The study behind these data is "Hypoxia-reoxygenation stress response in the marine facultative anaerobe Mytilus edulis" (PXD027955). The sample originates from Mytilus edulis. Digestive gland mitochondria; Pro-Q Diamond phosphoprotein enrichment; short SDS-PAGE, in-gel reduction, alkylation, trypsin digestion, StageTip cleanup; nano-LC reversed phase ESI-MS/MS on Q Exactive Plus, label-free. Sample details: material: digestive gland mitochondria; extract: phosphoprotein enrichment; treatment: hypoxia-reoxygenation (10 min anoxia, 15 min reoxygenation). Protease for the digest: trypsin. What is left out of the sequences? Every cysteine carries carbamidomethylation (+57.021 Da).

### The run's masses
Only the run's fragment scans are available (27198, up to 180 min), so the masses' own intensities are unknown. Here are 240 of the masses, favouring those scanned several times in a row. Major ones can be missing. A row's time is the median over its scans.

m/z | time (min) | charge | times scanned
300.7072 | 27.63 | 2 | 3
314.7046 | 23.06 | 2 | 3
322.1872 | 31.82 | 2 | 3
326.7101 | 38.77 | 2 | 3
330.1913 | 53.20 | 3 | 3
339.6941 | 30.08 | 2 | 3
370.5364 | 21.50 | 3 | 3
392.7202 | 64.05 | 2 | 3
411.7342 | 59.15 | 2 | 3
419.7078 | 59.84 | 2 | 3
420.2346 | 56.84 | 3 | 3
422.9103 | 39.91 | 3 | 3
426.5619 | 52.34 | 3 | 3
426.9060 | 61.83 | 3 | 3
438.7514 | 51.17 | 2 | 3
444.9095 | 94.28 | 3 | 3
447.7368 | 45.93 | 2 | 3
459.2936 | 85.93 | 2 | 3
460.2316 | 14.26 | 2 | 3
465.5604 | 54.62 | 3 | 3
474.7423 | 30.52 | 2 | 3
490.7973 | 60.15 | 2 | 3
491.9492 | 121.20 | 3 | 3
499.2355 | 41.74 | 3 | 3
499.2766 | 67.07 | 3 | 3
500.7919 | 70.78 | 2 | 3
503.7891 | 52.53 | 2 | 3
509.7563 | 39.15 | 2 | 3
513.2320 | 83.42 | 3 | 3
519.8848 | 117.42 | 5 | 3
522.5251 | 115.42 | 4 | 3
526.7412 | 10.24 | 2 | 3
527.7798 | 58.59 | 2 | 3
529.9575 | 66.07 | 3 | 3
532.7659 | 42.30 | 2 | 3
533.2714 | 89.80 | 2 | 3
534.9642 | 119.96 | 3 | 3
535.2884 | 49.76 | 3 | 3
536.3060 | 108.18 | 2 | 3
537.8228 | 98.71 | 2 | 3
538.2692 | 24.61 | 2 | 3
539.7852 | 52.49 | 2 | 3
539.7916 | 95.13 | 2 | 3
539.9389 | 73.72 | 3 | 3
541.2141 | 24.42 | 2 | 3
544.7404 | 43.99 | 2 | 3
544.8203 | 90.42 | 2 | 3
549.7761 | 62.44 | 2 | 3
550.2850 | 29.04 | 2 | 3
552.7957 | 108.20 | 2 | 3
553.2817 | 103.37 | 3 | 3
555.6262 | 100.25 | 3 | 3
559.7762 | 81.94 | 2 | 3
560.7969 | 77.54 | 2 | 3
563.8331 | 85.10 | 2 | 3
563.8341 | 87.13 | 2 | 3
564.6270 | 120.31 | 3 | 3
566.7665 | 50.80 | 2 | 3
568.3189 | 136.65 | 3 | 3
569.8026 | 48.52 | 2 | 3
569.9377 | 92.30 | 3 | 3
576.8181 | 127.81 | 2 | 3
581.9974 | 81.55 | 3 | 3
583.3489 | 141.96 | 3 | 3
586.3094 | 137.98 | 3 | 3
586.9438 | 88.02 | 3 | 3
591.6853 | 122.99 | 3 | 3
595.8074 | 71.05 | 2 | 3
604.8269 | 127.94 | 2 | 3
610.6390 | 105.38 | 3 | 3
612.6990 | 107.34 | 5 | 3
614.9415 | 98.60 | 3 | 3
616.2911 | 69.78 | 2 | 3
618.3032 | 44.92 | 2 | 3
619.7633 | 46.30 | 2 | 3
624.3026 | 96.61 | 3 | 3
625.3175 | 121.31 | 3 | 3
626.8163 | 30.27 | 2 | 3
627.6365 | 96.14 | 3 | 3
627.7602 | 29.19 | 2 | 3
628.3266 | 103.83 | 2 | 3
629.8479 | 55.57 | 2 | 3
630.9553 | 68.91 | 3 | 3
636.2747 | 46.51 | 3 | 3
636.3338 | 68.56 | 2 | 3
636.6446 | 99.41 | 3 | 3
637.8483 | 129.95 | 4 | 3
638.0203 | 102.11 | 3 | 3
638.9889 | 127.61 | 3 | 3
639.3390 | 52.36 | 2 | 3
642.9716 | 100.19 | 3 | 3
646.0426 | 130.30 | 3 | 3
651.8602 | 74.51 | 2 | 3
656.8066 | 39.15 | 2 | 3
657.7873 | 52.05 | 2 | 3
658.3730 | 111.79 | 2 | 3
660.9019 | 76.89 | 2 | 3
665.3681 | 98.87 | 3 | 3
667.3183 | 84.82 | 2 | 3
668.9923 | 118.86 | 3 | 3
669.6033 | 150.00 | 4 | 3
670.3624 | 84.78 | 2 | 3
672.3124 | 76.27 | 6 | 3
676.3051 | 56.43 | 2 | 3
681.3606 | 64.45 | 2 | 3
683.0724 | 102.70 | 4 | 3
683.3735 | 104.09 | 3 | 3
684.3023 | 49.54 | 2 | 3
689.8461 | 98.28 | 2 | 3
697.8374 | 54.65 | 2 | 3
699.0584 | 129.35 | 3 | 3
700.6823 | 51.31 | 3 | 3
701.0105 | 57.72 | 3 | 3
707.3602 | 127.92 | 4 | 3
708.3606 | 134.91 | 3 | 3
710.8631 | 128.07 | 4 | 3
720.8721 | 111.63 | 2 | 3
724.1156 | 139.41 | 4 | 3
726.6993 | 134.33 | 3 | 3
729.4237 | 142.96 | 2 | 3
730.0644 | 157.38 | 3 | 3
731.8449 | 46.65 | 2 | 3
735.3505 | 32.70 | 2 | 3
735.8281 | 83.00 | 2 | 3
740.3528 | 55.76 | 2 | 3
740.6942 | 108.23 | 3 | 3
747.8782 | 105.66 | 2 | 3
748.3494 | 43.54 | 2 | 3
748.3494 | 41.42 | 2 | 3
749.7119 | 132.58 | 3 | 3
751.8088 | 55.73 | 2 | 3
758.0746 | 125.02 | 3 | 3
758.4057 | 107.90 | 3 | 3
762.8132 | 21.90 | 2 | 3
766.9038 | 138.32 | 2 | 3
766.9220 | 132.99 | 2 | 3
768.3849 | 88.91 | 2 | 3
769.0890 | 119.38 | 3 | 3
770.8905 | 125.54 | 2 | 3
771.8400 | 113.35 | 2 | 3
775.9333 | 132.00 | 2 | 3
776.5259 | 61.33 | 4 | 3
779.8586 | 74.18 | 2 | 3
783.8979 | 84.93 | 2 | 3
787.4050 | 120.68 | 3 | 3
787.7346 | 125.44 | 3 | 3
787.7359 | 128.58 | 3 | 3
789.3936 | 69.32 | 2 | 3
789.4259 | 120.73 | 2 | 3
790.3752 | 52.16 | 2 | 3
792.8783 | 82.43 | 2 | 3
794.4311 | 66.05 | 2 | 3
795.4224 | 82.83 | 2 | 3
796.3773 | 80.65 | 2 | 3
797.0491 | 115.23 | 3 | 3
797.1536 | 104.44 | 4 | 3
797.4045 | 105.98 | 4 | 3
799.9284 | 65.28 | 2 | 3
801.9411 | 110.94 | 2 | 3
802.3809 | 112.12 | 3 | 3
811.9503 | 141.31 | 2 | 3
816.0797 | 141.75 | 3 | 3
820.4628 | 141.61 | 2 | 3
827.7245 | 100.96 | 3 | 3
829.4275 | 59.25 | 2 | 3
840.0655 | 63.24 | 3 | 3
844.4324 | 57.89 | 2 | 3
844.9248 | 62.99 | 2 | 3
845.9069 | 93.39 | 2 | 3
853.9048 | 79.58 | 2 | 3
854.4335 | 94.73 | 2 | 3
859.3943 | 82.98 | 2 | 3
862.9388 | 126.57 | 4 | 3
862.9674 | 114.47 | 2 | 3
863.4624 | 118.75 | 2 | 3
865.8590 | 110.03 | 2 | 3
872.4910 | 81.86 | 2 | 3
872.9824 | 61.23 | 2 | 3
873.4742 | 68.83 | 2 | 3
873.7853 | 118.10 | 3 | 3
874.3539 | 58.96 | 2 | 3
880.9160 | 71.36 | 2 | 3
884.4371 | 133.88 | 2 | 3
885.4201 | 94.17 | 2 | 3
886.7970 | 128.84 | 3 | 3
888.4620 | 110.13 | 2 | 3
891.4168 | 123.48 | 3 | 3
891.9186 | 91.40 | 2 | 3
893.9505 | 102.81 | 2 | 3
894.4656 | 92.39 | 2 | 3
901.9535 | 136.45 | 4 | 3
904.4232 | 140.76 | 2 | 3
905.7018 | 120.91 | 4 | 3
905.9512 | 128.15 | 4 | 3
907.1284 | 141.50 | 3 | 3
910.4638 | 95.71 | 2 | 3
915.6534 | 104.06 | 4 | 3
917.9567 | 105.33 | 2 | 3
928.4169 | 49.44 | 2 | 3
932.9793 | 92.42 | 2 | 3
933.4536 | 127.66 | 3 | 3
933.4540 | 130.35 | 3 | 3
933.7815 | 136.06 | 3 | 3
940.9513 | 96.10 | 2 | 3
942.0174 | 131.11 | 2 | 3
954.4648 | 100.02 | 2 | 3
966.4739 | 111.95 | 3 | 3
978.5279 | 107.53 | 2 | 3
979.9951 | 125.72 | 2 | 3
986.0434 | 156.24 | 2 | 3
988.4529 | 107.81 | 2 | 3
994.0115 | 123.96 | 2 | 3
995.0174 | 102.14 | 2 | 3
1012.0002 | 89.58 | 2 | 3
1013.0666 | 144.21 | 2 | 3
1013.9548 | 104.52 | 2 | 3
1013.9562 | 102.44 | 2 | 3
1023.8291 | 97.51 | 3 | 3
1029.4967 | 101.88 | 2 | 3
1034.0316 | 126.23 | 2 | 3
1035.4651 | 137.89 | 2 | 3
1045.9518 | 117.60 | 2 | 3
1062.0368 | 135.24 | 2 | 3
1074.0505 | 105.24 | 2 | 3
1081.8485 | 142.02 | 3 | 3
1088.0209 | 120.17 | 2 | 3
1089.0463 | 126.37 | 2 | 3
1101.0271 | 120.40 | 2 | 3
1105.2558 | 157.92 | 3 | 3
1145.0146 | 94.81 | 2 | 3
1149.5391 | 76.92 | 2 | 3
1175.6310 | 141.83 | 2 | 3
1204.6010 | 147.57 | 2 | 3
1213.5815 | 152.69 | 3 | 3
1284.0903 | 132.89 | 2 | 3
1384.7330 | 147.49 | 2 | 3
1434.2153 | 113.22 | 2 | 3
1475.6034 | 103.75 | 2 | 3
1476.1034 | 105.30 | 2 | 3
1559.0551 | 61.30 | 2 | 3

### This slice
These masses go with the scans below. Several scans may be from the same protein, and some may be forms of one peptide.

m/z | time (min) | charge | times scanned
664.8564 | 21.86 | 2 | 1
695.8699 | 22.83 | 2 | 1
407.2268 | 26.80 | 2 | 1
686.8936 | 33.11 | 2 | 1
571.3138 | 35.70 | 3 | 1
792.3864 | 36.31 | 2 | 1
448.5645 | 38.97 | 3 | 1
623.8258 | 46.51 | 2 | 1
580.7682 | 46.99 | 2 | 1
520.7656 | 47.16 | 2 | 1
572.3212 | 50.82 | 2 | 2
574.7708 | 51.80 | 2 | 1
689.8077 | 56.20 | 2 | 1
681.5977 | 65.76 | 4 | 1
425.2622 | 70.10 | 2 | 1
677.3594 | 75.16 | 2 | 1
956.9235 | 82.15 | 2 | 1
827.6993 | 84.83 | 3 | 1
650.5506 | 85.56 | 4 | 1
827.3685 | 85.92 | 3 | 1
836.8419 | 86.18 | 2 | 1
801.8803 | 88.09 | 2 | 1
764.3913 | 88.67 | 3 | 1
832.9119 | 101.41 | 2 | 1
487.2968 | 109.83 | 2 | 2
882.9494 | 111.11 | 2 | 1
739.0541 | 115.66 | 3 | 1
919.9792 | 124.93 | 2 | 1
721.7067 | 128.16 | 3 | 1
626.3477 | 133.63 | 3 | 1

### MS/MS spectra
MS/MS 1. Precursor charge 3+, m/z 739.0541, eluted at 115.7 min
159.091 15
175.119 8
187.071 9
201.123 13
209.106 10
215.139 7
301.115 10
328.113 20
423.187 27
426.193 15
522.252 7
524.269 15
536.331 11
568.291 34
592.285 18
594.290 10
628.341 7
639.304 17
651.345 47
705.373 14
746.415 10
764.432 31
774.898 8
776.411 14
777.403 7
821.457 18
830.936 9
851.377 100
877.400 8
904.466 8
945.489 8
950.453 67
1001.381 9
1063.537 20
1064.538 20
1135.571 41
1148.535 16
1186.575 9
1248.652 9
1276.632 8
Proposed sequence: EPVDILTGIKDEQALSMAQR via the M+1 peak
Confidence: 0.90
Not ruled out: nothing close
Assigned peaks:
ion	m/z
y1+	175.119
b4-H2O+	423.187
y5+	592.285
y6+	705.373
y7+	776.411
y15++	830.936
y8+	904.466
y10+	1148.535
y11+	1276.632

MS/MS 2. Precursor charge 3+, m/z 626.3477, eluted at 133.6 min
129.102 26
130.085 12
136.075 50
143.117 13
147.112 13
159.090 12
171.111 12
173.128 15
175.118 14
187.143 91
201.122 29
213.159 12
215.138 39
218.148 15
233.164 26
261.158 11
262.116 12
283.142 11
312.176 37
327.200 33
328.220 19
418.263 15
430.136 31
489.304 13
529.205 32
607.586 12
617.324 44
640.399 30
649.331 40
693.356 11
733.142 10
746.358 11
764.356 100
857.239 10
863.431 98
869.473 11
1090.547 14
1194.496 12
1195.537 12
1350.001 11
Proposed sequence: TILVNVFGGIVDCATVAK
Confidence: 0.99
Not ruled out: nothing close
Assigned peaks:
ion	m/z
y1-H2O+	129.102
y1-NH3+	130.085
GI-CO internal	143.117
y1+	147.112
GI internal	171.111
a2+	187.143
y2-NH3+	201.122
LV internal	213.159
b2+	215.138
y2+	218.148
FGG internal	262.116
LVN internal	327.200
b3+	328.220
y4+	418.263
y5+	489.304
b6+	640.399
y6+	649.331
y7+	764.356
y8+	863.431
y11+	1090.547

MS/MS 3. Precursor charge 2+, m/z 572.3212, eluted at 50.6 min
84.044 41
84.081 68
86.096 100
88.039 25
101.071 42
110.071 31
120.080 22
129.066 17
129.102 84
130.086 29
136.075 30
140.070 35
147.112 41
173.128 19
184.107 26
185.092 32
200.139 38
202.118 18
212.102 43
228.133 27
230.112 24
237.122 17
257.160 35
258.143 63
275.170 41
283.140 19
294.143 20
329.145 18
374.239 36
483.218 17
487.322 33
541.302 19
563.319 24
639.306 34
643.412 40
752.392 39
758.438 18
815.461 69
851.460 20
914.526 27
Proposed sequence: QTVGDGVLVQK
Confidence: 0.99
Not ruled out: nothing close
Assigned peaks:
ion	m/z
immonium Q-NH3	84.044
immonium K-NH3	84.081
immonium L/I	86.096
immonium D	88.039
a1+	101.071
y1-H2O+	129.102
y1-NH3+	130.086
y1+	147.112
VQ-CO internal	200.139
a2+	202.118
b2-H2O+	212.102
VQ internal	228.133
b2+	230.112
y2-H2O+	257.160
y2-NH3+	258.143
y2+	275.170
VGDG internal	329.145
y3+	374.239
b5-H2O+	483.218
y4+	487.322
parent-H2O++	563.319
b7-H2O+	639.306
y6+	643.412
b8-H2O+	752.392
y7+	758.438
y8+	815.461
b9-H2O+	851.460
y9+	914.526

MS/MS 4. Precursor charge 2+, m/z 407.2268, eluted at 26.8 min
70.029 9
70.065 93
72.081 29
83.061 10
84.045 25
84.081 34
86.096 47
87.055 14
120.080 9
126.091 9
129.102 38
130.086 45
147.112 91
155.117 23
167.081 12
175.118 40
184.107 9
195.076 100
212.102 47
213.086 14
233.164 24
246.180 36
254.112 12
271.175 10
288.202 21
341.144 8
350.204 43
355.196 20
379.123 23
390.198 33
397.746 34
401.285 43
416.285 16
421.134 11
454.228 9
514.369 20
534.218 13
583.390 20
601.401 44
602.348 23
Proposed sequence: NPGEGIVK
Confidence: 0.99
Not ruled out: nothing close
Assigned peaks:
ion	m/z
immonium P	70.065
immonium V	72.081
immonium E-H2O	84.045
immonium K-NH3	84.081
immonium L/I	86.096
a1+	87.055
y1-H2O+	129.102
y1-NH3+	130.086
y1+	147.112
a2+	184.107
b2-NH3+	195.076
b2+	212.102
y2+	246.180
PGEG internal	341.144
y7++	350.204
y4+	416.285
PGEGI internal	454.228
y6+	602.348

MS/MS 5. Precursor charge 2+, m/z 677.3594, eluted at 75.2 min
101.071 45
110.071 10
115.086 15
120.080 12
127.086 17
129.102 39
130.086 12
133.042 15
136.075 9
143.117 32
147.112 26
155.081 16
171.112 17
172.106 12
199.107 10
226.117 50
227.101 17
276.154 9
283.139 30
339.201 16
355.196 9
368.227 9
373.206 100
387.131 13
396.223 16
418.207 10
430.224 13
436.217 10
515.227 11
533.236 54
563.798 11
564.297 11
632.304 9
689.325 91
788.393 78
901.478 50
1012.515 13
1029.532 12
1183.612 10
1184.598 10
Proposed sequence: GLGPQLVGVCPEK
Confidence: 0.99
Not ruled out: nothing close
Assigned peaks:
ion	m/z
immonium Q	101.071
GP-CO internal	127.086
y1-H2O+	129.102
y1-NH3+	130.086
immonium C(cam)	133.042
a2+	143.117
y1+	147.112
GP internal	155.081
b2+	171.112
PE-CO internal	199.107
PQ internal	226.117
PE internal	227.101
y2+	276.154
GPQ internal	283.139
PQL internal	339.201
y3-H2O+	355.196
y3+	373.206
CPE internal	387.131
LGPQ internal	396.223
b5-NH3+	436.217
y4-H2O+	515.227
y4+	533.236
y10++	563.798
y10++ 13C	564.297
y5+	632.304
y6+	689.325
y7+	788.393
y8+	901.478
y9-NH3+	1012.515
y9+	1029.532
y11+	1183.612

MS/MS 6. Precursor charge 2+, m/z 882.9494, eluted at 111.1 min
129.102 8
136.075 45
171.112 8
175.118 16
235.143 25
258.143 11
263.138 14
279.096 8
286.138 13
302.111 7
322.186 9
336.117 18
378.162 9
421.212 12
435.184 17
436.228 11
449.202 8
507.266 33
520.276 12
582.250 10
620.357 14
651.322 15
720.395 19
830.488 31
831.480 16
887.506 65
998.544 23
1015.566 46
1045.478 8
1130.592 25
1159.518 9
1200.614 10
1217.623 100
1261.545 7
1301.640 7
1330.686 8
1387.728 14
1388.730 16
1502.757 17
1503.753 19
Proposed sequence: VYDGISDQGPLLANFR
Confidence: 0.99
Not ruled out: nothing close
Assigned peaks:
ion	m/z
immonium Y	136.075
GI internal	171.112
y1+	175.118
a2+	235.143
GIS internal	258.143
b2+	263.138
YD internal	279.096
DGI internal	286.138
y2+	322.186
YDG internal	336.117
b3+	378.162
b4+	435.184
y3+	436.228
YDGI internal	449.202
y4+	507.266
y7+	830.488
y8+	887.506
y9-NH3+	998.544
y9+	1015.566
y10+	1130.592
y11+	1217.623
y13+	1387.728
y13+ 13C	1388.730
y14+	1502.757
y14+ 13C	1503.753

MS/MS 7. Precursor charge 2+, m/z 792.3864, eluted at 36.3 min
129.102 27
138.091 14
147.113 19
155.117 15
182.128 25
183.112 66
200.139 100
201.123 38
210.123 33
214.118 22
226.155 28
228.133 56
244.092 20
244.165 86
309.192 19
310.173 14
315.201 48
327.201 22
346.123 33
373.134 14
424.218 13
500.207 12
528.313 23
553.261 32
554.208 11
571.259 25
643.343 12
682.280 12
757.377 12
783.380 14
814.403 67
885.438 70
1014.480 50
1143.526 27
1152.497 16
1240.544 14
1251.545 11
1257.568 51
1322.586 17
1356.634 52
Proposed sequence: QVVNEEAGNDNVAPK
Confidence: 0.99
Not ruled out: nothing close
Assigned peaks:
ion	m/z
y1-H2O+	129.102
y1+	147.113
a2+	200.139
b2-H2O+	210.123
VN internal	214.118
y2-H2O+	226.155
b2+	228.133
NE internal	244.092
y2+	244.165
b3-H2O+	309.192
b3-NH3+	310.173
y3+	315.201
b3+	327.201
NEE internal	373.134
b4-NH3+	424.218
y5+	528.313
b5-NH3+	553.261
y6+	643.343
y7+	757.377
parent-H2O++	783.380
y8+	814.403
y9+	885.438
y10+	1014.480
y11+	1143.526
b11-H2O+	1152.497
y12-NH3+	1240.544
b12-H2O+	1251.545
y12+	1257.568
b13-H2O+	1322.586
y13+	1356.634

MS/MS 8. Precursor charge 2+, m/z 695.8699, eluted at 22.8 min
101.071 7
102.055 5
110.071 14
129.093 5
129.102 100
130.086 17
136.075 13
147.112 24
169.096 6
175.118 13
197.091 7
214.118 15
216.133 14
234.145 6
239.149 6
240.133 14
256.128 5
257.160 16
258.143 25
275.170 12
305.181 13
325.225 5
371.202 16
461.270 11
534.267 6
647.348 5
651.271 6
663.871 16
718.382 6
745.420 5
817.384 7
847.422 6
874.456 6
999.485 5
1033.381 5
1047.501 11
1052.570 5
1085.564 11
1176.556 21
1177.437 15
Proposed sequence: KLM(+15.99)QENGISVQK
Confidence: 0.99
Not ruled out: nothing close
Assigned peaks:
ion	m/z
immonium Q	101.071
immonium E	102.055
y1-H2O+	129.102
y1-NH3+	130.086
y1+	147.112
y2-H2O+	257.160
y2-NH3+	258.143
y2+	275.170
y4+	461.270
parent-CH4SO++	663.871
y7+	745.420
b7+	817.384
y8+	874.456
b9-H2O+	999.485
b10-CH4SO+	1052.570

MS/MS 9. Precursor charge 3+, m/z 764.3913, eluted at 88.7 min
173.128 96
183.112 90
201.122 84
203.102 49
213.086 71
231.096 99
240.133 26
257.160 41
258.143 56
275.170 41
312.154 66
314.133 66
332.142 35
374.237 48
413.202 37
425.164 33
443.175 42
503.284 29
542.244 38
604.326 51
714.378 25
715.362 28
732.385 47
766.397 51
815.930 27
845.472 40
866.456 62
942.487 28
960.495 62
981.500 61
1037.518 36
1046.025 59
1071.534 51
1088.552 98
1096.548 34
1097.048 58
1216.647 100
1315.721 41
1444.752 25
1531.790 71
Proposed sequence: VTETETVSEVKQDIQTEVQK
Confidence: 0.99
Not ruled out: nothing close
Assigned peaks:
ion	m/z
a2+	173.128
b2-H2O+	183.112
b2+	201.122
TE-CO internal	203.102
TE-H2O internal	213.086
TE internal	231.096
y2-H2O+	257.160
y2-NH3+	258.143
y2+	275.170
b3-H2O+	312.154
TET-H2O internal	314.133
TET internal	332.142
y3+	374.237
b4-H2O+	413.202
y4+	503.284
b5-H2O+	542.244
y5+	604.326
y6-H2O+	714.378
y6-NH3+	715.362
y6+	732.385
y13++	766.397
y14++	815.930
y7+	845.472
y15++	866.456
y8-H2O+	942.487
y8+	960.495
y17++	981.500
y18++	1046.025
y9-NH3+	1071.534
y9+	1088.552
y19++	1096.548
y19++ 13C	1097.048
y10+	1216.647
y11+	1315.721
y12+	1444.752
y13+	1531.790

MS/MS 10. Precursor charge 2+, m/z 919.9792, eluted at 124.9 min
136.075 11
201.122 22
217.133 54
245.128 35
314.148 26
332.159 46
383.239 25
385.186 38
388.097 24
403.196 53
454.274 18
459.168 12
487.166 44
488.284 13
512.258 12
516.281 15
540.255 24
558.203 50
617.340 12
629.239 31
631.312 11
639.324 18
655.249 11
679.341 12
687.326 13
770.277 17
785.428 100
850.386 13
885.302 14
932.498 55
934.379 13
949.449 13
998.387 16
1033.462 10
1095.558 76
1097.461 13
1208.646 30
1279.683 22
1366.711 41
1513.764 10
Proposed sequence: DIPFSAIYFPAYAHVK
Confidence: 0.99
Not ruled out: nothing close
Assigned peaks:
ion	m/z
immonium Y	136.075
a2+	201.122
PF-CO internal	217.133
PF internal	245.128
PFS-H2O internal	314.148
PFS internal	332.159
y3+	383.239
PFSA internal	403.196
y4+	454.274
PFSAI internal	516.281
PAYAH internal	540.255
y5+	617.340
b6+	631.312
PAYAHV internal	639.324
PFSAIY internal	679.341
y7+	785.428
y8+	932.498
y9+	1095.558
y10+	1208.646
y11+	1279.683
y12+	1366.711

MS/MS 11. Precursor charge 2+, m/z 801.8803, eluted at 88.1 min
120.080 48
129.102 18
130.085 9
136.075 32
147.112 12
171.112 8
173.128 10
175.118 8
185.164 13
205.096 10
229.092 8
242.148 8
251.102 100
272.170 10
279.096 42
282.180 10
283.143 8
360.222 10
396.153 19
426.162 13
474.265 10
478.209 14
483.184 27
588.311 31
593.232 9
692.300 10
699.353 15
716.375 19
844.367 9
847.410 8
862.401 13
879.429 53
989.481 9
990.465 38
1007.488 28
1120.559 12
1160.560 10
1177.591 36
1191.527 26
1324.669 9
Proposed sequence: DYFGLQYQNNNVK
Confidence: 0.99
Not ruled out: nothing close
Assigned peaks:
ion	m/z
immonium F	120.080
y1-H2O+	129.102
y1-NH3+	130.085
immonium Y	136.075
y1+	147.112
GL internal	171.112
FG internal	205.096
NN internal	229.092
LQ internal	242.148
a2+	251.102
b2+	279.096
y3+	360.222
b3+	426.162
y4+	474.265
b4+	483.184
y5+	588.311
y6+	716.375
y7-NH3+	862.401
y7+	879.429
y8-NH3+	990.465
y8+	1007.488
y9+	1120.559
y10-NH3+	1160.560
y10+	1177.591
y11+	1324.669
Probable second peptide in the scan: LVSIGAEEIVDGNCK, 2+, precursor 802.40. Ions: y4+ 478.209, y5+ 593.232, y6+ 692.300, y11+ 1191.527

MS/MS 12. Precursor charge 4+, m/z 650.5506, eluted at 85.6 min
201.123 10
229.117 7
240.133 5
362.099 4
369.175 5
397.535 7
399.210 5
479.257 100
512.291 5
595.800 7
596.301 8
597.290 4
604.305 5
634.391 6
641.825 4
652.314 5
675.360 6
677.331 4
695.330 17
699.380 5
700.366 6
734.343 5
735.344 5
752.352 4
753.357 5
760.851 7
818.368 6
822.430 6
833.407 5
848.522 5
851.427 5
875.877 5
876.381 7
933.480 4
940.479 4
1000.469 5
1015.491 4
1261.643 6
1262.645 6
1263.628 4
Proposed sequence: QKEIFAMDDMSETDPREVEATR via the M+1 peak
Confidence: 0.60
Not ruled out: nothing close
Assigned peaks:
ion	m/z
EV-CO internal	201.123
EV internal	229.117
b2-NH3+	240.133
MDD internal	362.099
b3-NH3+	369.175
y8++	479.257
y12++	695.330
b6-H2O+	699.380
b6-NH3+	700.366
y13++	760.851
y14++	818.368
y15++	875.877
y15++ 13C	876.381
y8-NH3+	940.479

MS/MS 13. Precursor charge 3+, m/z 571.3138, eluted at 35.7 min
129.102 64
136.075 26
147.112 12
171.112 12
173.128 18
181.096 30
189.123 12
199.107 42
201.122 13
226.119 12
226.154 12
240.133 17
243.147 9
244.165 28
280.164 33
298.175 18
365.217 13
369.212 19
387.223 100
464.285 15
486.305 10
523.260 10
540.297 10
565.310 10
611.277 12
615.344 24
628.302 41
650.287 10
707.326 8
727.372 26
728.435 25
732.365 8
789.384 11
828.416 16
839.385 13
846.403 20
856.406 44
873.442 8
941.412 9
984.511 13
Proposed sequence: QVRDEVEKIENKPK
Confidence: 0.99
Not ruled out: nothing close
Assigned peaks:
ion	m/z
y1-H2O+	129.102
y1+	147.112
y2-H2O+	226.154
y2+	244.165
y4+	486.305
b9-H2O++	540.297
parent-H2O+++	565.310
b5-NH3+	611.277
y5+	615.344
b5+	628.302
b6+	727.372
y6+	728.435
a7+	828.416
b7-NH3+	839.385
b7+	856.406
b8+	984.511

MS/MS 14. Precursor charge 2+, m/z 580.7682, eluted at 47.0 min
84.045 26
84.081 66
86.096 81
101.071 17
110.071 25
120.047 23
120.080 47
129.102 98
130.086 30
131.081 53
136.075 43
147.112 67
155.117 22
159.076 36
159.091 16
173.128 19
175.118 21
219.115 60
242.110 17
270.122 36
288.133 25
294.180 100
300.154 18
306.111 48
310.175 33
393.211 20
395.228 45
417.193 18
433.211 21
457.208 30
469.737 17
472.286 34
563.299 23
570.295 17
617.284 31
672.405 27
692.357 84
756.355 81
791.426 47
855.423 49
Proposed sequence: SAM(+15.99)VGELM(+15.99)YK
Confidence: 0.99
Not ruled out: nothing close
Assigned peaks:
ion	m/z
immonium E-H2O	84.045
immonium K-NH3	84.081
immonium L/I	86.096
y1-H2O+	129.102
y1-NH3+	130.086
a2+	131.081
immonium Y	136.075
y1+	147.112
b2+	159.076
b3-CH4SO+	242.110
GEL internal	300.154
b3+	306.111
y2+	310.175
y3-CH4SO+	393.211
y3+	457.208
y4+	570.295
y6-CH4SO+	692.357
y6+	756.355
y7-CH4SO+	791.426
y7+	855.423

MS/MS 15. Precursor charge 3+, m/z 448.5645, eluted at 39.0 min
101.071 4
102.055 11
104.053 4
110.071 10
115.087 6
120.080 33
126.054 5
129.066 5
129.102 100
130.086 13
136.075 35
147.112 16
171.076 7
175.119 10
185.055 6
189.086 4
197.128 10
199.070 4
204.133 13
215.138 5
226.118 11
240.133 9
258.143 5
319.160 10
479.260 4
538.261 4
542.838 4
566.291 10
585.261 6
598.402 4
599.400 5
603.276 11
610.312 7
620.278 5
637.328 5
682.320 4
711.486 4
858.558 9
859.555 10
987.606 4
Proposed sequence: ESFKEIYKDGK
Confidence: 0.90
Not ruled out: nothing close
Assigned peaks:
ion	m/z
a1+	102.055
immonium F	120.080
y1-H2O+	129.102
y1-NH3+	130.086
immonium Y	136.075
y1+	147.112
a2+	189.086
b2-H2O+	199.070
y2+	204.133
y3+	319.160
b5-H2O+	603.276
y5+	610.312

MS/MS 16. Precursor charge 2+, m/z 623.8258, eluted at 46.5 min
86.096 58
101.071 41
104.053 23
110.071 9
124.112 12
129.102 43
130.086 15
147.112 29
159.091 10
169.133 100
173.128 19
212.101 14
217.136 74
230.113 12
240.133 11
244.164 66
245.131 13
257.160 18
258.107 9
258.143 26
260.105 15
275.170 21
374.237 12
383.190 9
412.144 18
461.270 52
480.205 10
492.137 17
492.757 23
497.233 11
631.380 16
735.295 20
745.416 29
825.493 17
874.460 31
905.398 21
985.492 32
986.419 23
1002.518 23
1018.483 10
Relative to scan 8, this peptide measures about 144.09 Da lighter. The peaks in common include that scan's y1+, y2+, y4+, y7+ and y8+.
Proposed sequence: LMQENGISVQK
Confidence: 0.99
Not ruled out: nothing close
Assigned peaks:
ion	m/z
immonium L/I	86.096
immonium Q	101.071
immonium M	104.053
y1-H2O+	129.102
y1-NH3+	130.086
y1+	147.112
a2+	217.136
QE-CO internal	230.113
b2+	245.131
y2-H2O+	257.160
QE internal	258.107
y2-NH3+	258.143
MQ internal	260.105
y2+	275.170
y3+	374.237
y4+	461.270
y9-H2O++	492.757
y6+	631.380
y7+	745.416
y8+	874.460
y9-NH3+	985.492
y9+	1002.518

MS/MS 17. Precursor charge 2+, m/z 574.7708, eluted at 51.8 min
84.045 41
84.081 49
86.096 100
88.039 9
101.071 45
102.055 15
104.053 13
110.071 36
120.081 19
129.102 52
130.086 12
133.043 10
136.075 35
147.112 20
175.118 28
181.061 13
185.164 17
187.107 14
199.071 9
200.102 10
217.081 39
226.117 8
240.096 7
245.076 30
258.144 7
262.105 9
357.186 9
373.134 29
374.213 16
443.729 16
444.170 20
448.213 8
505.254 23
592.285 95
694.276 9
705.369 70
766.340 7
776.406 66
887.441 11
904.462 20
Proposed sequence: DEQALSMAQR
Confidence: 0.99
Not ruled out: nothing close
Assigned peaks:
ion	m/z
immonium E-H2O	84.045
immonium L/I	86.096
a1+	88.039
immonium Q	101.071
immonium E	102.055
immonium M	104.053
y1+	175.118
QA internal	200.102
a2+	217.081
b2+	245.076
y3-NH3+	357.186
b3+	373.134
y3+	374.213
y8-H2O++	443.729
b4+	444.170
y4+	505.254
y5+	592.285
y6+	705.369
y7+	776.406
y8-NH3+	887.441
y8+	904.462

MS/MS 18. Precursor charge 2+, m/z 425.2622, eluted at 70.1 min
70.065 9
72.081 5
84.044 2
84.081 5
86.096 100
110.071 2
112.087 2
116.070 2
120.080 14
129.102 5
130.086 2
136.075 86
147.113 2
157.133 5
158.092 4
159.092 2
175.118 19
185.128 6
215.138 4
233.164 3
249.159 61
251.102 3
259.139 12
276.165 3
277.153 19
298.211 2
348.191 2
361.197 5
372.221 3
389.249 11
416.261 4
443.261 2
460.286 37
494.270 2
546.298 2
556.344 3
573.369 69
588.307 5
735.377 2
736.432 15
Proposed sequence: LYLAITR
Confidence: 0.99
Not ruled out: nothing close
Assigned peaks:
ion	m/z
immonium L/I	86.096
immonium R-NH3	112.087
immonium Y	136.075
LA-CO internal	157.133
y1-NH3+	158.092
y1+	175.118
LA internal	185.128
IT internal	215.138
a2+	249.159
y2-NH3+	259.139
y2+	276.165
b2+	277.153
LAI internal	298.211
YLA internal	348.191
y3+	389.249
parent-H2O++	416.261
b4-H2O+	443.261
y4+	460.286
b5-H2O+	556.344
y5+	573.369
y6+	736.432

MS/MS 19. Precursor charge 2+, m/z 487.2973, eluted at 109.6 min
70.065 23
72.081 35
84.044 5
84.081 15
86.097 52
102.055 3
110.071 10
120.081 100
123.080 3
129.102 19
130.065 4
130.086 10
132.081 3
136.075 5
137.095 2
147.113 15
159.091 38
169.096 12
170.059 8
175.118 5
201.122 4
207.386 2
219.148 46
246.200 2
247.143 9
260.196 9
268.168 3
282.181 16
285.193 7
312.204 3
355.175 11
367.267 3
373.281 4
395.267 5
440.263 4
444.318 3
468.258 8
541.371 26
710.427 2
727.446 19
Proposed sequence: FVWPAILK
Confidence: 0.99
Not ruled out: nothing close
Assigned peaks:
ion	m/z
immonium P	70.065
immonium V	72.081
immonium K-NH3	84.081
immonium L/I	86.097
immonium F	120.081
y1-H2O+	129.102
y1-NH3+	130.086
y1+	147.113
immonium W	159.091
PA internal	169.096
a2+	219.148
b2+	247.143
y2+	260.196
PAI internal	282.181
WPA internal	355.175
y3+	373.281
PAIL internal	395.267
y4+	444.318
WPAI internal	468.258
y5+	541.371
y6-NH3+	710.427
y6+	727.446

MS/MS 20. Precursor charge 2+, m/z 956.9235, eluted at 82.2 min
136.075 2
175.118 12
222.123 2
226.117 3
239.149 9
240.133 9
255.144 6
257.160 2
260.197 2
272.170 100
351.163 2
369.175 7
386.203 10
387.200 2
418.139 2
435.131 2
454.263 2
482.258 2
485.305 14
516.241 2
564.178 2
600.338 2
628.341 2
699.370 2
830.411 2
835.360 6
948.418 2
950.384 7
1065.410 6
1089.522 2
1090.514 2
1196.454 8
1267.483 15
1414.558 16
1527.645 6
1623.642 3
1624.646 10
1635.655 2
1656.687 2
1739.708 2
Proposed sequence: QKEIFAMDDMSETDPR
Confidence: 0.99
Not ruled out: nothing close
Assigned peaks:
ion	m/z
y1+	175.118
b2-H2O+	239.149
b2-NH3+	240.133
y2-NH3+	255.144
b2+	257.160
y2+	272.170
b3-NH3+	369.175
b3+	386.203
y3+	387.200
b4-NH3+	482.258
b5-H2O+	628.341
b7-H2O+	830.411
y7+	835.360
parent-NH3++	948.418
y8+	950.384
y9+	1065.410
y10+	1196.454
y11+	1267.483
y12+	1414.558
y13+	1527.645
b14-H2O+	1623.642
b14-NH3+	1624.646
y14+	1656.687

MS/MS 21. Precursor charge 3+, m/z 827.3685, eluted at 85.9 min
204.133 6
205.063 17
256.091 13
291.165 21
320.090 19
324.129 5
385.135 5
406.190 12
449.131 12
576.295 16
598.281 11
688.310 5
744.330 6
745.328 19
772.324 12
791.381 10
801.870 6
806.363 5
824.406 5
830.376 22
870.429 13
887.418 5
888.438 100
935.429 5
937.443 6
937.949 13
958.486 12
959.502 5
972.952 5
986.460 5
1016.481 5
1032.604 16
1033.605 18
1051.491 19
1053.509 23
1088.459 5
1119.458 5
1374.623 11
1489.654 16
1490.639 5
Proposed sequence: M(+15.99)GDESATLGLN(+0.98)GEHYPGSAGLDSGK
Confidence: 0.98
Not ruled out: nothing close
Assigned peaks:
ion	m/z
y2+	204.133
b2+	205.063
b3-CH4SO+	256.091
y3+	291.165
b3+	320.090
GEH internal	324.129
b4-CH4SO+	385.135
y4+	406.190
b4+	449.131
y6+	576.295
y15++	745.328
y9+	791.381
y16++	801.870
y17++	830.376
y10-H2O+	870.429
y10+	888.438
y19++	937.443
y19++ 13C	937.949
y20++	972.952
y21++	1016.481
y11+	1051.491
b11-H2O+	1088.459
y14+	1374.623
y15+	1489.654

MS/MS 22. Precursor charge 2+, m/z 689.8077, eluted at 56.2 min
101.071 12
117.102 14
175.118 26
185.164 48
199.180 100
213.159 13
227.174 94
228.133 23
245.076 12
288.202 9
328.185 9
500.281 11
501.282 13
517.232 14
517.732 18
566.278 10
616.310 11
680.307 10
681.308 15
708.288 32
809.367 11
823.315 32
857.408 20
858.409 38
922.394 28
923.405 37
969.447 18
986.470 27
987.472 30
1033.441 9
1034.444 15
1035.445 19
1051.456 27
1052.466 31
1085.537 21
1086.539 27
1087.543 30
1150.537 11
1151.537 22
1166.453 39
Proposed sequence: VIDEVDGCCVGR
Confidence: 0.99
Not ruled out: nothing close
Assigned peaks:
ion	m/z
y1+	175.118
a2+	185.164
b2+	213.159
b3+	328.185
y6+	708.288
y7+	823.315
y10+	1166.453

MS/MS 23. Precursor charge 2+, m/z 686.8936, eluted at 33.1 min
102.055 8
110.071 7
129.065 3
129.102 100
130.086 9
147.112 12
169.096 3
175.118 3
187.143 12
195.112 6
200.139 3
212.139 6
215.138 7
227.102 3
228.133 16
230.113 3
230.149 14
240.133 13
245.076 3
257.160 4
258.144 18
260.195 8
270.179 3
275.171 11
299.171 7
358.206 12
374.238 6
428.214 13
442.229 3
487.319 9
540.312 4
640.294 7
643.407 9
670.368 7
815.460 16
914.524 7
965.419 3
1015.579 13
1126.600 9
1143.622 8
Against scan 3, the neutral mass is about 229.14 Da heavier. The peaks in common include that scan's y1+, y2+, y3+, y4+, y6+, y8+ and y9+.
Proposed sequence: TKQTVGDGVLVQK
Confidence: 0.99
Not ruled out: nothing close
Assigned peaks:
ion	m/z
y1-H2O+	129.102
y1-NH3+	130.086
y1+	147.112
VQ-CO internal	200.139
b2-H2O+	212.139
VQ internal	228.133
QT internal	230.113
b2+	230.149
y2-H2O+	257.160
y2-NH3+	258.144
GVL internal	270.179
y2+	275.171
b6-H2O++	299.171
b3+	358.206
y3+	374.238
b4-NH3+	442.229
y4+	487.319
b5-H2O+	540.312
y6+	643.407
y8+	815.460
y9+	914.524
y10+	1015.579
y11-NH3+	1126.600
y11+	1143.622

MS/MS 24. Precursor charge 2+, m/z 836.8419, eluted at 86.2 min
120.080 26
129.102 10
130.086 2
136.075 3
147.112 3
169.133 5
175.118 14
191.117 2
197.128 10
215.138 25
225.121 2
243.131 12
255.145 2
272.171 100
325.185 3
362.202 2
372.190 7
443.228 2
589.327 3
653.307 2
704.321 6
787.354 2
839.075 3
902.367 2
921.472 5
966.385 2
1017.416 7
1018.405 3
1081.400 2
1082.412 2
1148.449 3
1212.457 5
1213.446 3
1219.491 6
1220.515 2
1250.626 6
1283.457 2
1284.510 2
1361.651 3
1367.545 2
Proposed sequence: EIFAMDDM(+15.99)SETDPR
Confidence: 0.99
Not ruled out: nothing close
Assigned peaks:
ion	m/z
immonium F	120.080
y1+	175.118
a2+	215.138
b2-H2O+	225.121
b2+	243.131
y2-NH3+	255.145
y2+	272.171
a3+	362.202
b3-H2O+	372.190
b4-H2O+	443.228
y6+	704.321
y7-CH4SO+	787.354
y8+	966.385
y9+	1081.400
y9+ 13C	1082.412
y10-CH4SO+	1148.449
y10+	1212.457
y11-CH4SO+	1219.491

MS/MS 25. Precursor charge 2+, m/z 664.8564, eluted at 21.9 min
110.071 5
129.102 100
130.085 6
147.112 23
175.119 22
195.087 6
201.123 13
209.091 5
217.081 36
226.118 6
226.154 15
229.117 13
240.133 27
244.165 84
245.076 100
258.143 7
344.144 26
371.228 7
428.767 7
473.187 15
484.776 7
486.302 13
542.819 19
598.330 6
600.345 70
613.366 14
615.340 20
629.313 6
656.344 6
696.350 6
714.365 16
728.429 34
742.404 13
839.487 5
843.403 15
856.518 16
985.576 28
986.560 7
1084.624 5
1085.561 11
Against scan 13, this peptide measures about 383.22 Da lighter. Shared peaks include that scan's y1+, y2+, y4+, y5+ and y6+. Shifted by that mass: that scan's b5+ to 245.076 (b2+ here), b6+ to 344.144 (b3+ here), b7+ to 473.187 (b4+ here).
Proposed sequence: DEVEKIENKPK
Confidence: 0.99
Not ruled out: nothing close
Assigned peaks:
ion	m/z
y1-H2O+	129.102
y1-NH3+	130.085
y1+	147.112
EV-CO internal	201.123
a2+	217.081
y2-H2O+	226.154
EV internal	229.117
EK-H2O internal	240.133
y2+	244.165
b2+	245.076
EK internal	258.143
b3+	344.144
EKI internal	371.228
y7++	428.767
b4+	473.187
y8-NH3++	484.776
y4+	486.302
y9++	542.819
y5+	615.340
parent-NH3++	656.344
b6-H2O+	696.350
b6+	714.365
y6+	728.429
y7-NH3+	839.487
b7+	843.403
y7+	856.518
y8+	985.576
y9+	1084.624

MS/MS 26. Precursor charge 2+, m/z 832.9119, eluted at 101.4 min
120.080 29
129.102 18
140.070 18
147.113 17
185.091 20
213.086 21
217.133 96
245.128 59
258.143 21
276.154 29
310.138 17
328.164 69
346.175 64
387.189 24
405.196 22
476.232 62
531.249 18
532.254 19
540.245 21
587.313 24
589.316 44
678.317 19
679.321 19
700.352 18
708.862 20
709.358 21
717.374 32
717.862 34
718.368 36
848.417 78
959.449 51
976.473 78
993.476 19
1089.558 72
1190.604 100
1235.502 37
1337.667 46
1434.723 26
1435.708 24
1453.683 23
Proposed sequence: ETPFTLQMQIAEEK
Confidence: 0.99
Not ruled out: nothing close
Assigned peaks:
ion	m/z
immonium F	120.080
y1-H2O+	129.102
y1+	147.113
b2-H2O+	213.086
PF-CO internal	217.133
PF internal	245.128
y2-H2O+	258.143
y2+	276.154
b3-H2O+	310.138
TPF-H2O internal	328.164
TPF internal	346.175
y3-H2O+	387.189
y3+	405.196
y4+	476.232
PFTLQ internal	587.313
y5+	589.316
y6-NH3+	700.352
y12-H2O++	708.862
y12-NH3++	709.358
y6+	717.374
y12++	717.862
y12++ 13C	718.368
y7+	848.417
y8-NH3+	959.449
y8+	976.473
y9+	1089.558
y10+	1190.604
y11+	1337.667
y12+	1434.723

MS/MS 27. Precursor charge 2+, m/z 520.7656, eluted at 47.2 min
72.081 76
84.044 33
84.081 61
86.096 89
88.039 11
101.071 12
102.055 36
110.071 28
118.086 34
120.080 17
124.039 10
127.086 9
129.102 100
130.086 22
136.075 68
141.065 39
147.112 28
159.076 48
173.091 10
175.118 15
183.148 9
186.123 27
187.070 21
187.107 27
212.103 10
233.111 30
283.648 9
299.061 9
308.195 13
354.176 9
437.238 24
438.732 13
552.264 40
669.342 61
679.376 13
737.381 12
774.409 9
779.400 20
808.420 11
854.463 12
Proposed sequence: YPNYNQLK via the M+1 peak
Confidence: 0.75
Not ruled out: nothing close
Assigned peaks:
ion	m/z
immonium Q-NH3	84.044
immonium K-NH3	84.081
immonium L/I	86.096
immonium Q	101.071
y1-H2O+	129.102
y1-NH3+	130.086
immonium Y	136.075
y1+	147.112
y7++	438.732
y6+	779.400

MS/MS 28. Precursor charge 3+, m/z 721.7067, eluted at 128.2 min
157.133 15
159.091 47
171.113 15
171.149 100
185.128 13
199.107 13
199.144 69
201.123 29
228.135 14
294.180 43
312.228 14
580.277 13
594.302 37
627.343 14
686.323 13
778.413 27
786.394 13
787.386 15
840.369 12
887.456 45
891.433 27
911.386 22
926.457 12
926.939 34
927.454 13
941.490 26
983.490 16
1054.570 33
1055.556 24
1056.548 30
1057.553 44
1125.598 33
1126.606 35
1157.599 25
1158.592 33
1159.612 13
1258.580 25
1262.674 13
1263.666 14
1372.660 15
Proposed sequence: VVIAMDGSQHALYALNWFK
Confidence: 0.99
Not ruled out: nothing close
Assigned peaks:
ion	m/z
IA-CO internal	157.133
immonium W	159.091
a2+	171.149
IA internal	185.128
b2+	199.144
LN internal	228.135
y2+	294.180
b3+	312.228
y4+	594.302
y6+	778.413
y16++	926.457
y7+	941.490
y8+	1054.570
y9+	1125.598
y9+ 13C	1126.606
y10+	1262.674

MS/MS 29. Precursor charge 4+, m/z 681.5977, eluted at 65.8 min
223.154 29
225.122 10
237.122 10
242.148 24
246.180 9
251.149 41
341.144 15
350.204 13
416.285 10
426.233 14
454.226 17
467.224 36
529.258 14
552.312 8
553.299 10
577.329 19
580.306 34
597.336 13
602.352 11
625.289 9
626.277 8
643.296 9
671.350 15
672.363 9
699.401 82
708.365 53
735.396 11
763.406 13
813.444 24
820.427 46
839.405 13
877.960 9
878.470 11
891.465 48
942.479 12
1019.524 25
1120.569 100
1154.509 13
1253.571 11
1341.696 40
Proposed sequence: HLVDLQ(+0.98)MEGEVKPSESKNPGEGIVK via the M+2 peak
Confidence: 0.60
Not ruled out: HLVDLQMEGEVKPSESKNPGEGIVK via the M+3 peak (confidence 0.30)
Either deamidation, or the instrument picked a heavier isotope.
Assigned peaks for the leading candidate:
ion	m/z
a2+	223.154
y2+	246.180
b2+	251.149
PGEG internal	341.144
y7++	350.204
y4+	416.285
PGEGI internal	454.226
PSESK internal	529.258
PGEGIV internal	553.299
y6+	602.352
y13++	671.350
y7+	699.401
y14++	735.396
y8+	813.444
y17++	877.960
y18++	942.479
y13+	1341.696

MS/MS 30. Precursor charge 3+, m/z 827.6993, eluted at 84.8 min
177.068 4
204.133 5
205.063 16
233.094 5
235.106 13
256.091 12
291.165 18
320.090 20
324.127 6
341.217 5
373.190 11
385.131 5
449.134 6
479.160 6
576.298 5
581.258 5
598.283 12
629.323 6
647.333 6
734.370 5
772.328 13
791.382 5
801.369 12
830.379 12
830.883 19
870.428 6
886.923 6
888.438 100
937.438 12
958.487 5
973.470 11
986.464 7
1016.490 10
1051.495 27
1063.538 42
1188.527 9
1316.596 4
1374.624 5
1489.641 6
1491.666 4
Proposed sequence: M(+15.99)GDESATLGLN(+0.98)GEHYPGSAGLDSGK via the M+1 peak
Confidence: 0.90
Not ruled out: nothing close
Assigned peaks:
ion	m/z
a2+	177.068
y2+	204.133
b2+	205.063
b3-CH4SO+	256.091
y3+	291.165
b3+	320.090
GEH internal	324.127
b4-CH4SO+	385.131
b4+	449.134
y6+	576.298
y7-H2O+	629.323
y7+	647.333
y8+	734.370
y9+	791.382
y17++	830.379
y17++ 13C	830.883
y10-H2O+	870.428
y18++	886.923
y10+	888.438
y19++	937.438
y21++	1016.490
y11+	1051.495
y14+	1374.624
y15+	1489.641

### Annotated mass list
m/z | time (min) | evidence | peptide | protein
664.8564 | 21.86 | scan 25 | DEVEKIENKPK | Protein 4.1 homolog,Cytoskeletal protein 4.1,Band 4.1-like protein 1,Band 4.1-like protein 2,Protein 4.1,Band 4.1-like protein 3 (A0A8S3SC82)
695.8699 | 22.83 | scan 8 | KLM(+15.99)QENGISVQK | Succinate--CoA ligase [GDP-forming] subunit beta, mitochondrial (A0A8S3UPA7)
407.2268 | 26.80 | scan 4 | NPGEGIVK | UspA domain-containing protein (A0A8S3R098)
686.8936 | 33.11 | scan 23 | TKQTVGDGVLVQK | Succinate--CoA ligase [GDP-forming] subunit beta, mitochondrial (A0A8S3UPA7)
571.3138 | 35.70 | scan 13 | QVRDEVEKIENKPK | Protein 4.1 homolog,Cytoskeletal protein 4.1,Band 4.1-like protein 1,Band 4.1-like protein 2,Protein 4.1,Band 4.1-like protein 3 (A0A8S3SC82)
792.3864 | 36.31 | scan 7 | QVVNEEAGNDNVAPK | Protein 4.1 homolog,Cytoskeletal protein 4.1,Band 4.1-like protein 1,Band 4.1-like protein 2,Protein 4.1,Band 4.1-like protein 3 (A0A8S3SC82)
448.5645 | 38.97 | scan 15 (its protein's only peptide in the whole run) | ESFKEIYKDGK | Uncharacterized protein C18orf19 homolog A,Uncharacterized protein C18orf19 homolog B,Protein FAM210A (A0A8S3TZM6) (rests on one peptide)
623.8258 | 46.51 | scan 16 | LMQENGISVQK | Succinate--CoA ligase [GDP-forming] subunit beta, mitochondrial (A0A8S3UPA7)
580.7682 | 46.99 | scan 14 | SAM(+15.99)VGELM(+15.99)YK | SLC25A12_13 (A0A8S3R2V2)
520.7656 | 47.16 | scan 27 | YPNYNQLK via the M+1 peak (uncertain) | CUB domain-containing protein (A0A8S3R355), if the peptide is right
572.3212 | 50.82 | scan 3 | QTVGDGVLVQK | Succinate--CoA ligase [GDP-forming] subunit beta, mitochondrial (A0A8S3UPA7)
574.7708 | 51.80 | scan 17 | DEQALSMAQR | Succinate--CoA ligase [GDP-forming] subunit beta, mitochondrial (A0A8S3UPA7)
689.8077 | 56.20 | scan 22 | VIDEVDGCCVGR | Protein 4.1 homolog,Cytoskeletal protein 4.1,Band 4.1-like protein 1,Band 4.1-like protein 2,Protein 4.1,Band 4.1-like protein 3 (A0A8S3SC82)
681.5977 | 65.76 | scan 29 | HLVDLQ(+0.98)MEGEVKPSESKNPGEGIVK via the M+2 peak (uncertain) | UspA domain-containing protein (A0A8S3R098)
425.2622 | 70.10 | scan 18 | LYLAITR | SLC25A12_13 (A0A8S3R2V2)
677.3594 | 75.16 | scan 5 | GLGPQLVGVCPEK | SLC25A12_13 (A0A8S3R2V2)
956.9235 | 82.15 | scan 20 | QKEIFAMDDMSETDPR | Succinate--CoA ligase [GDP-forming] subunit beta, mitochondrial (A0A8S3UPA7)
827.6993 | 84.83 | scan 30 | M(+15.99)GDESATLGLN(+0.98)GEHYPGSAGLDSGK via the M+1 peak | Protein 4.1 homolog,Cytoskeletal protein 4.1,Band 4.1-like protein 1,Band 4.1-like protein 2,Protein 4.1,Band 4.1-like protein 3 (A0A8S3SC82)
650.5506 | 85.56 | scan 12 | QKEIFAMDDMSETDPREVEATR via the M+1 peak (uncertain) | Succinate--CoA ligase [GDP-forming] subunit beta, mitochondrial (A0A8S3UPA7), if the peptide is right
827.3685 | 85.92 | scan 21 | M(+15.99)GDESATLGLN(+0.98)GEHYPGSAGLDSGK | Protein 4.1 homolog,Cytoskeletal protein 4.1,Band 4.1-like protein 1,Band 4.1-like protein 2,Protein 4.1,Band 4.1-like protein 3 (A0A8S3SC82)
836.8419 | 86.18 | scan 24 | EIFAMDDM(+15.99)SETDPR | Succinate--CoA ligase [GDP-forming] subunit beta, mitochondrial (A0A8S3UPA7)
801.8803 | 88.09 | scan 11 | DYFGLQYQNNNVK | Protein 4.1 homolog,Cytoskeletal protein 4.1,Band 4.1-like protein 1,Band 4.1-like protein 2,Protein 4.1,Band 4.1-like protein 3 (A0A8S3SC82)
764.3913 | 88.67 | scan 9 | VTETETVSEVKQDIQTEVQK | Protein 4.1 homolog,Cytoskeletal protein 4.1,Band 4.1-like protein 1,Band 4.1-like protein 2,Protein 4.1,Band 4.1-like protein 3 (A0A8S3SC82)
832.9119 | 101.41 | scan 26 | ETPFTLQMQIAEEK | SLC25A12_13 (A0A8S3R2V2)
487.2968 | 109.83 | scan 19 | FVWPAILK | Protein 4.1 homolog,Cytoskeletal protein 4.1,Band 4.1-like protein 1,Band 4.1-like protein 2,Protein 4.1,Band 4.1-like protein 3 (A0A8S3SC82)
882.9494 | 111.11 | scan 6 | VYDGISDQGPLLANFR | CUB domain-containing protein (A0A8S3R355)
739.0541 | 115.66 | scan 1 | EPVDILTGIKDEQALSMAQR via the M+1 peak | Succinate--CoA ligase [GDP-forming] subunit beta, mitochondrial (A0A8S3UPA7)
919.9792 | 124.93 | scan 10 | DIPFSAIYFPAYAHVK | SLC25A12_13 (A0A8S3R2V2)
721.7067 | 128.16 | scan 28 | VVIAMDGSQHALYALNWFK | UspA domain-containing protein (A0A8S3R098)
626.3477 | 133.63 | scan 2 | TILVNVFGGIVDCATVAK | Succinate--CoA ligase [GDP-forming] subunit beta, mitochondrial (A0A8S3UPA7)

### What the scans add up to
- Scans 1, 2, 3, 8, 16, 17, 20, 23 and 24: 9 peptides of Succinate--CoA ligase [GDP-forming] subunit beta, mitochondrial (MEDL_56265, A0A8S3UPA7). These scans cover residues 42-53, 122-134, 186-205, 265-280 and 352-369 of its 441 residues. Scan 12 may belong here too.
- Scans 4, 28 and 29: 3 peptides of UspA domain-containing protein (MEDL_14605, A0A8S3R098). These scans cover residues 12-30 and 90-114 of its 164 residues.
- Scans 5, 10, 14, 18 and 26: 5 peptides of SLC25A12_13 (MEDL_17597, A0A8S3R2V2). These scans cover residues 270-276, 334-347, 398-407, 428-440 and 528-543 of its 701 residues.
- Scans 7, 9, 11, 13, 19, 21, 22, 25 and 30: 8 peptides of Protein 4.1 homolog,Cytoskeletal protein 4.1,Band 4.1-like protein 1,Band 4.1-like protein 2,Protein 4.1,Band 4.1-like protein 3 (MEDL_32026, A0A8S3SC82). These scans cover residues 257-269, 440-447, 524-537, 693-717, 843-854, 1071-1090 and 1294-1308 of its 1837 residues.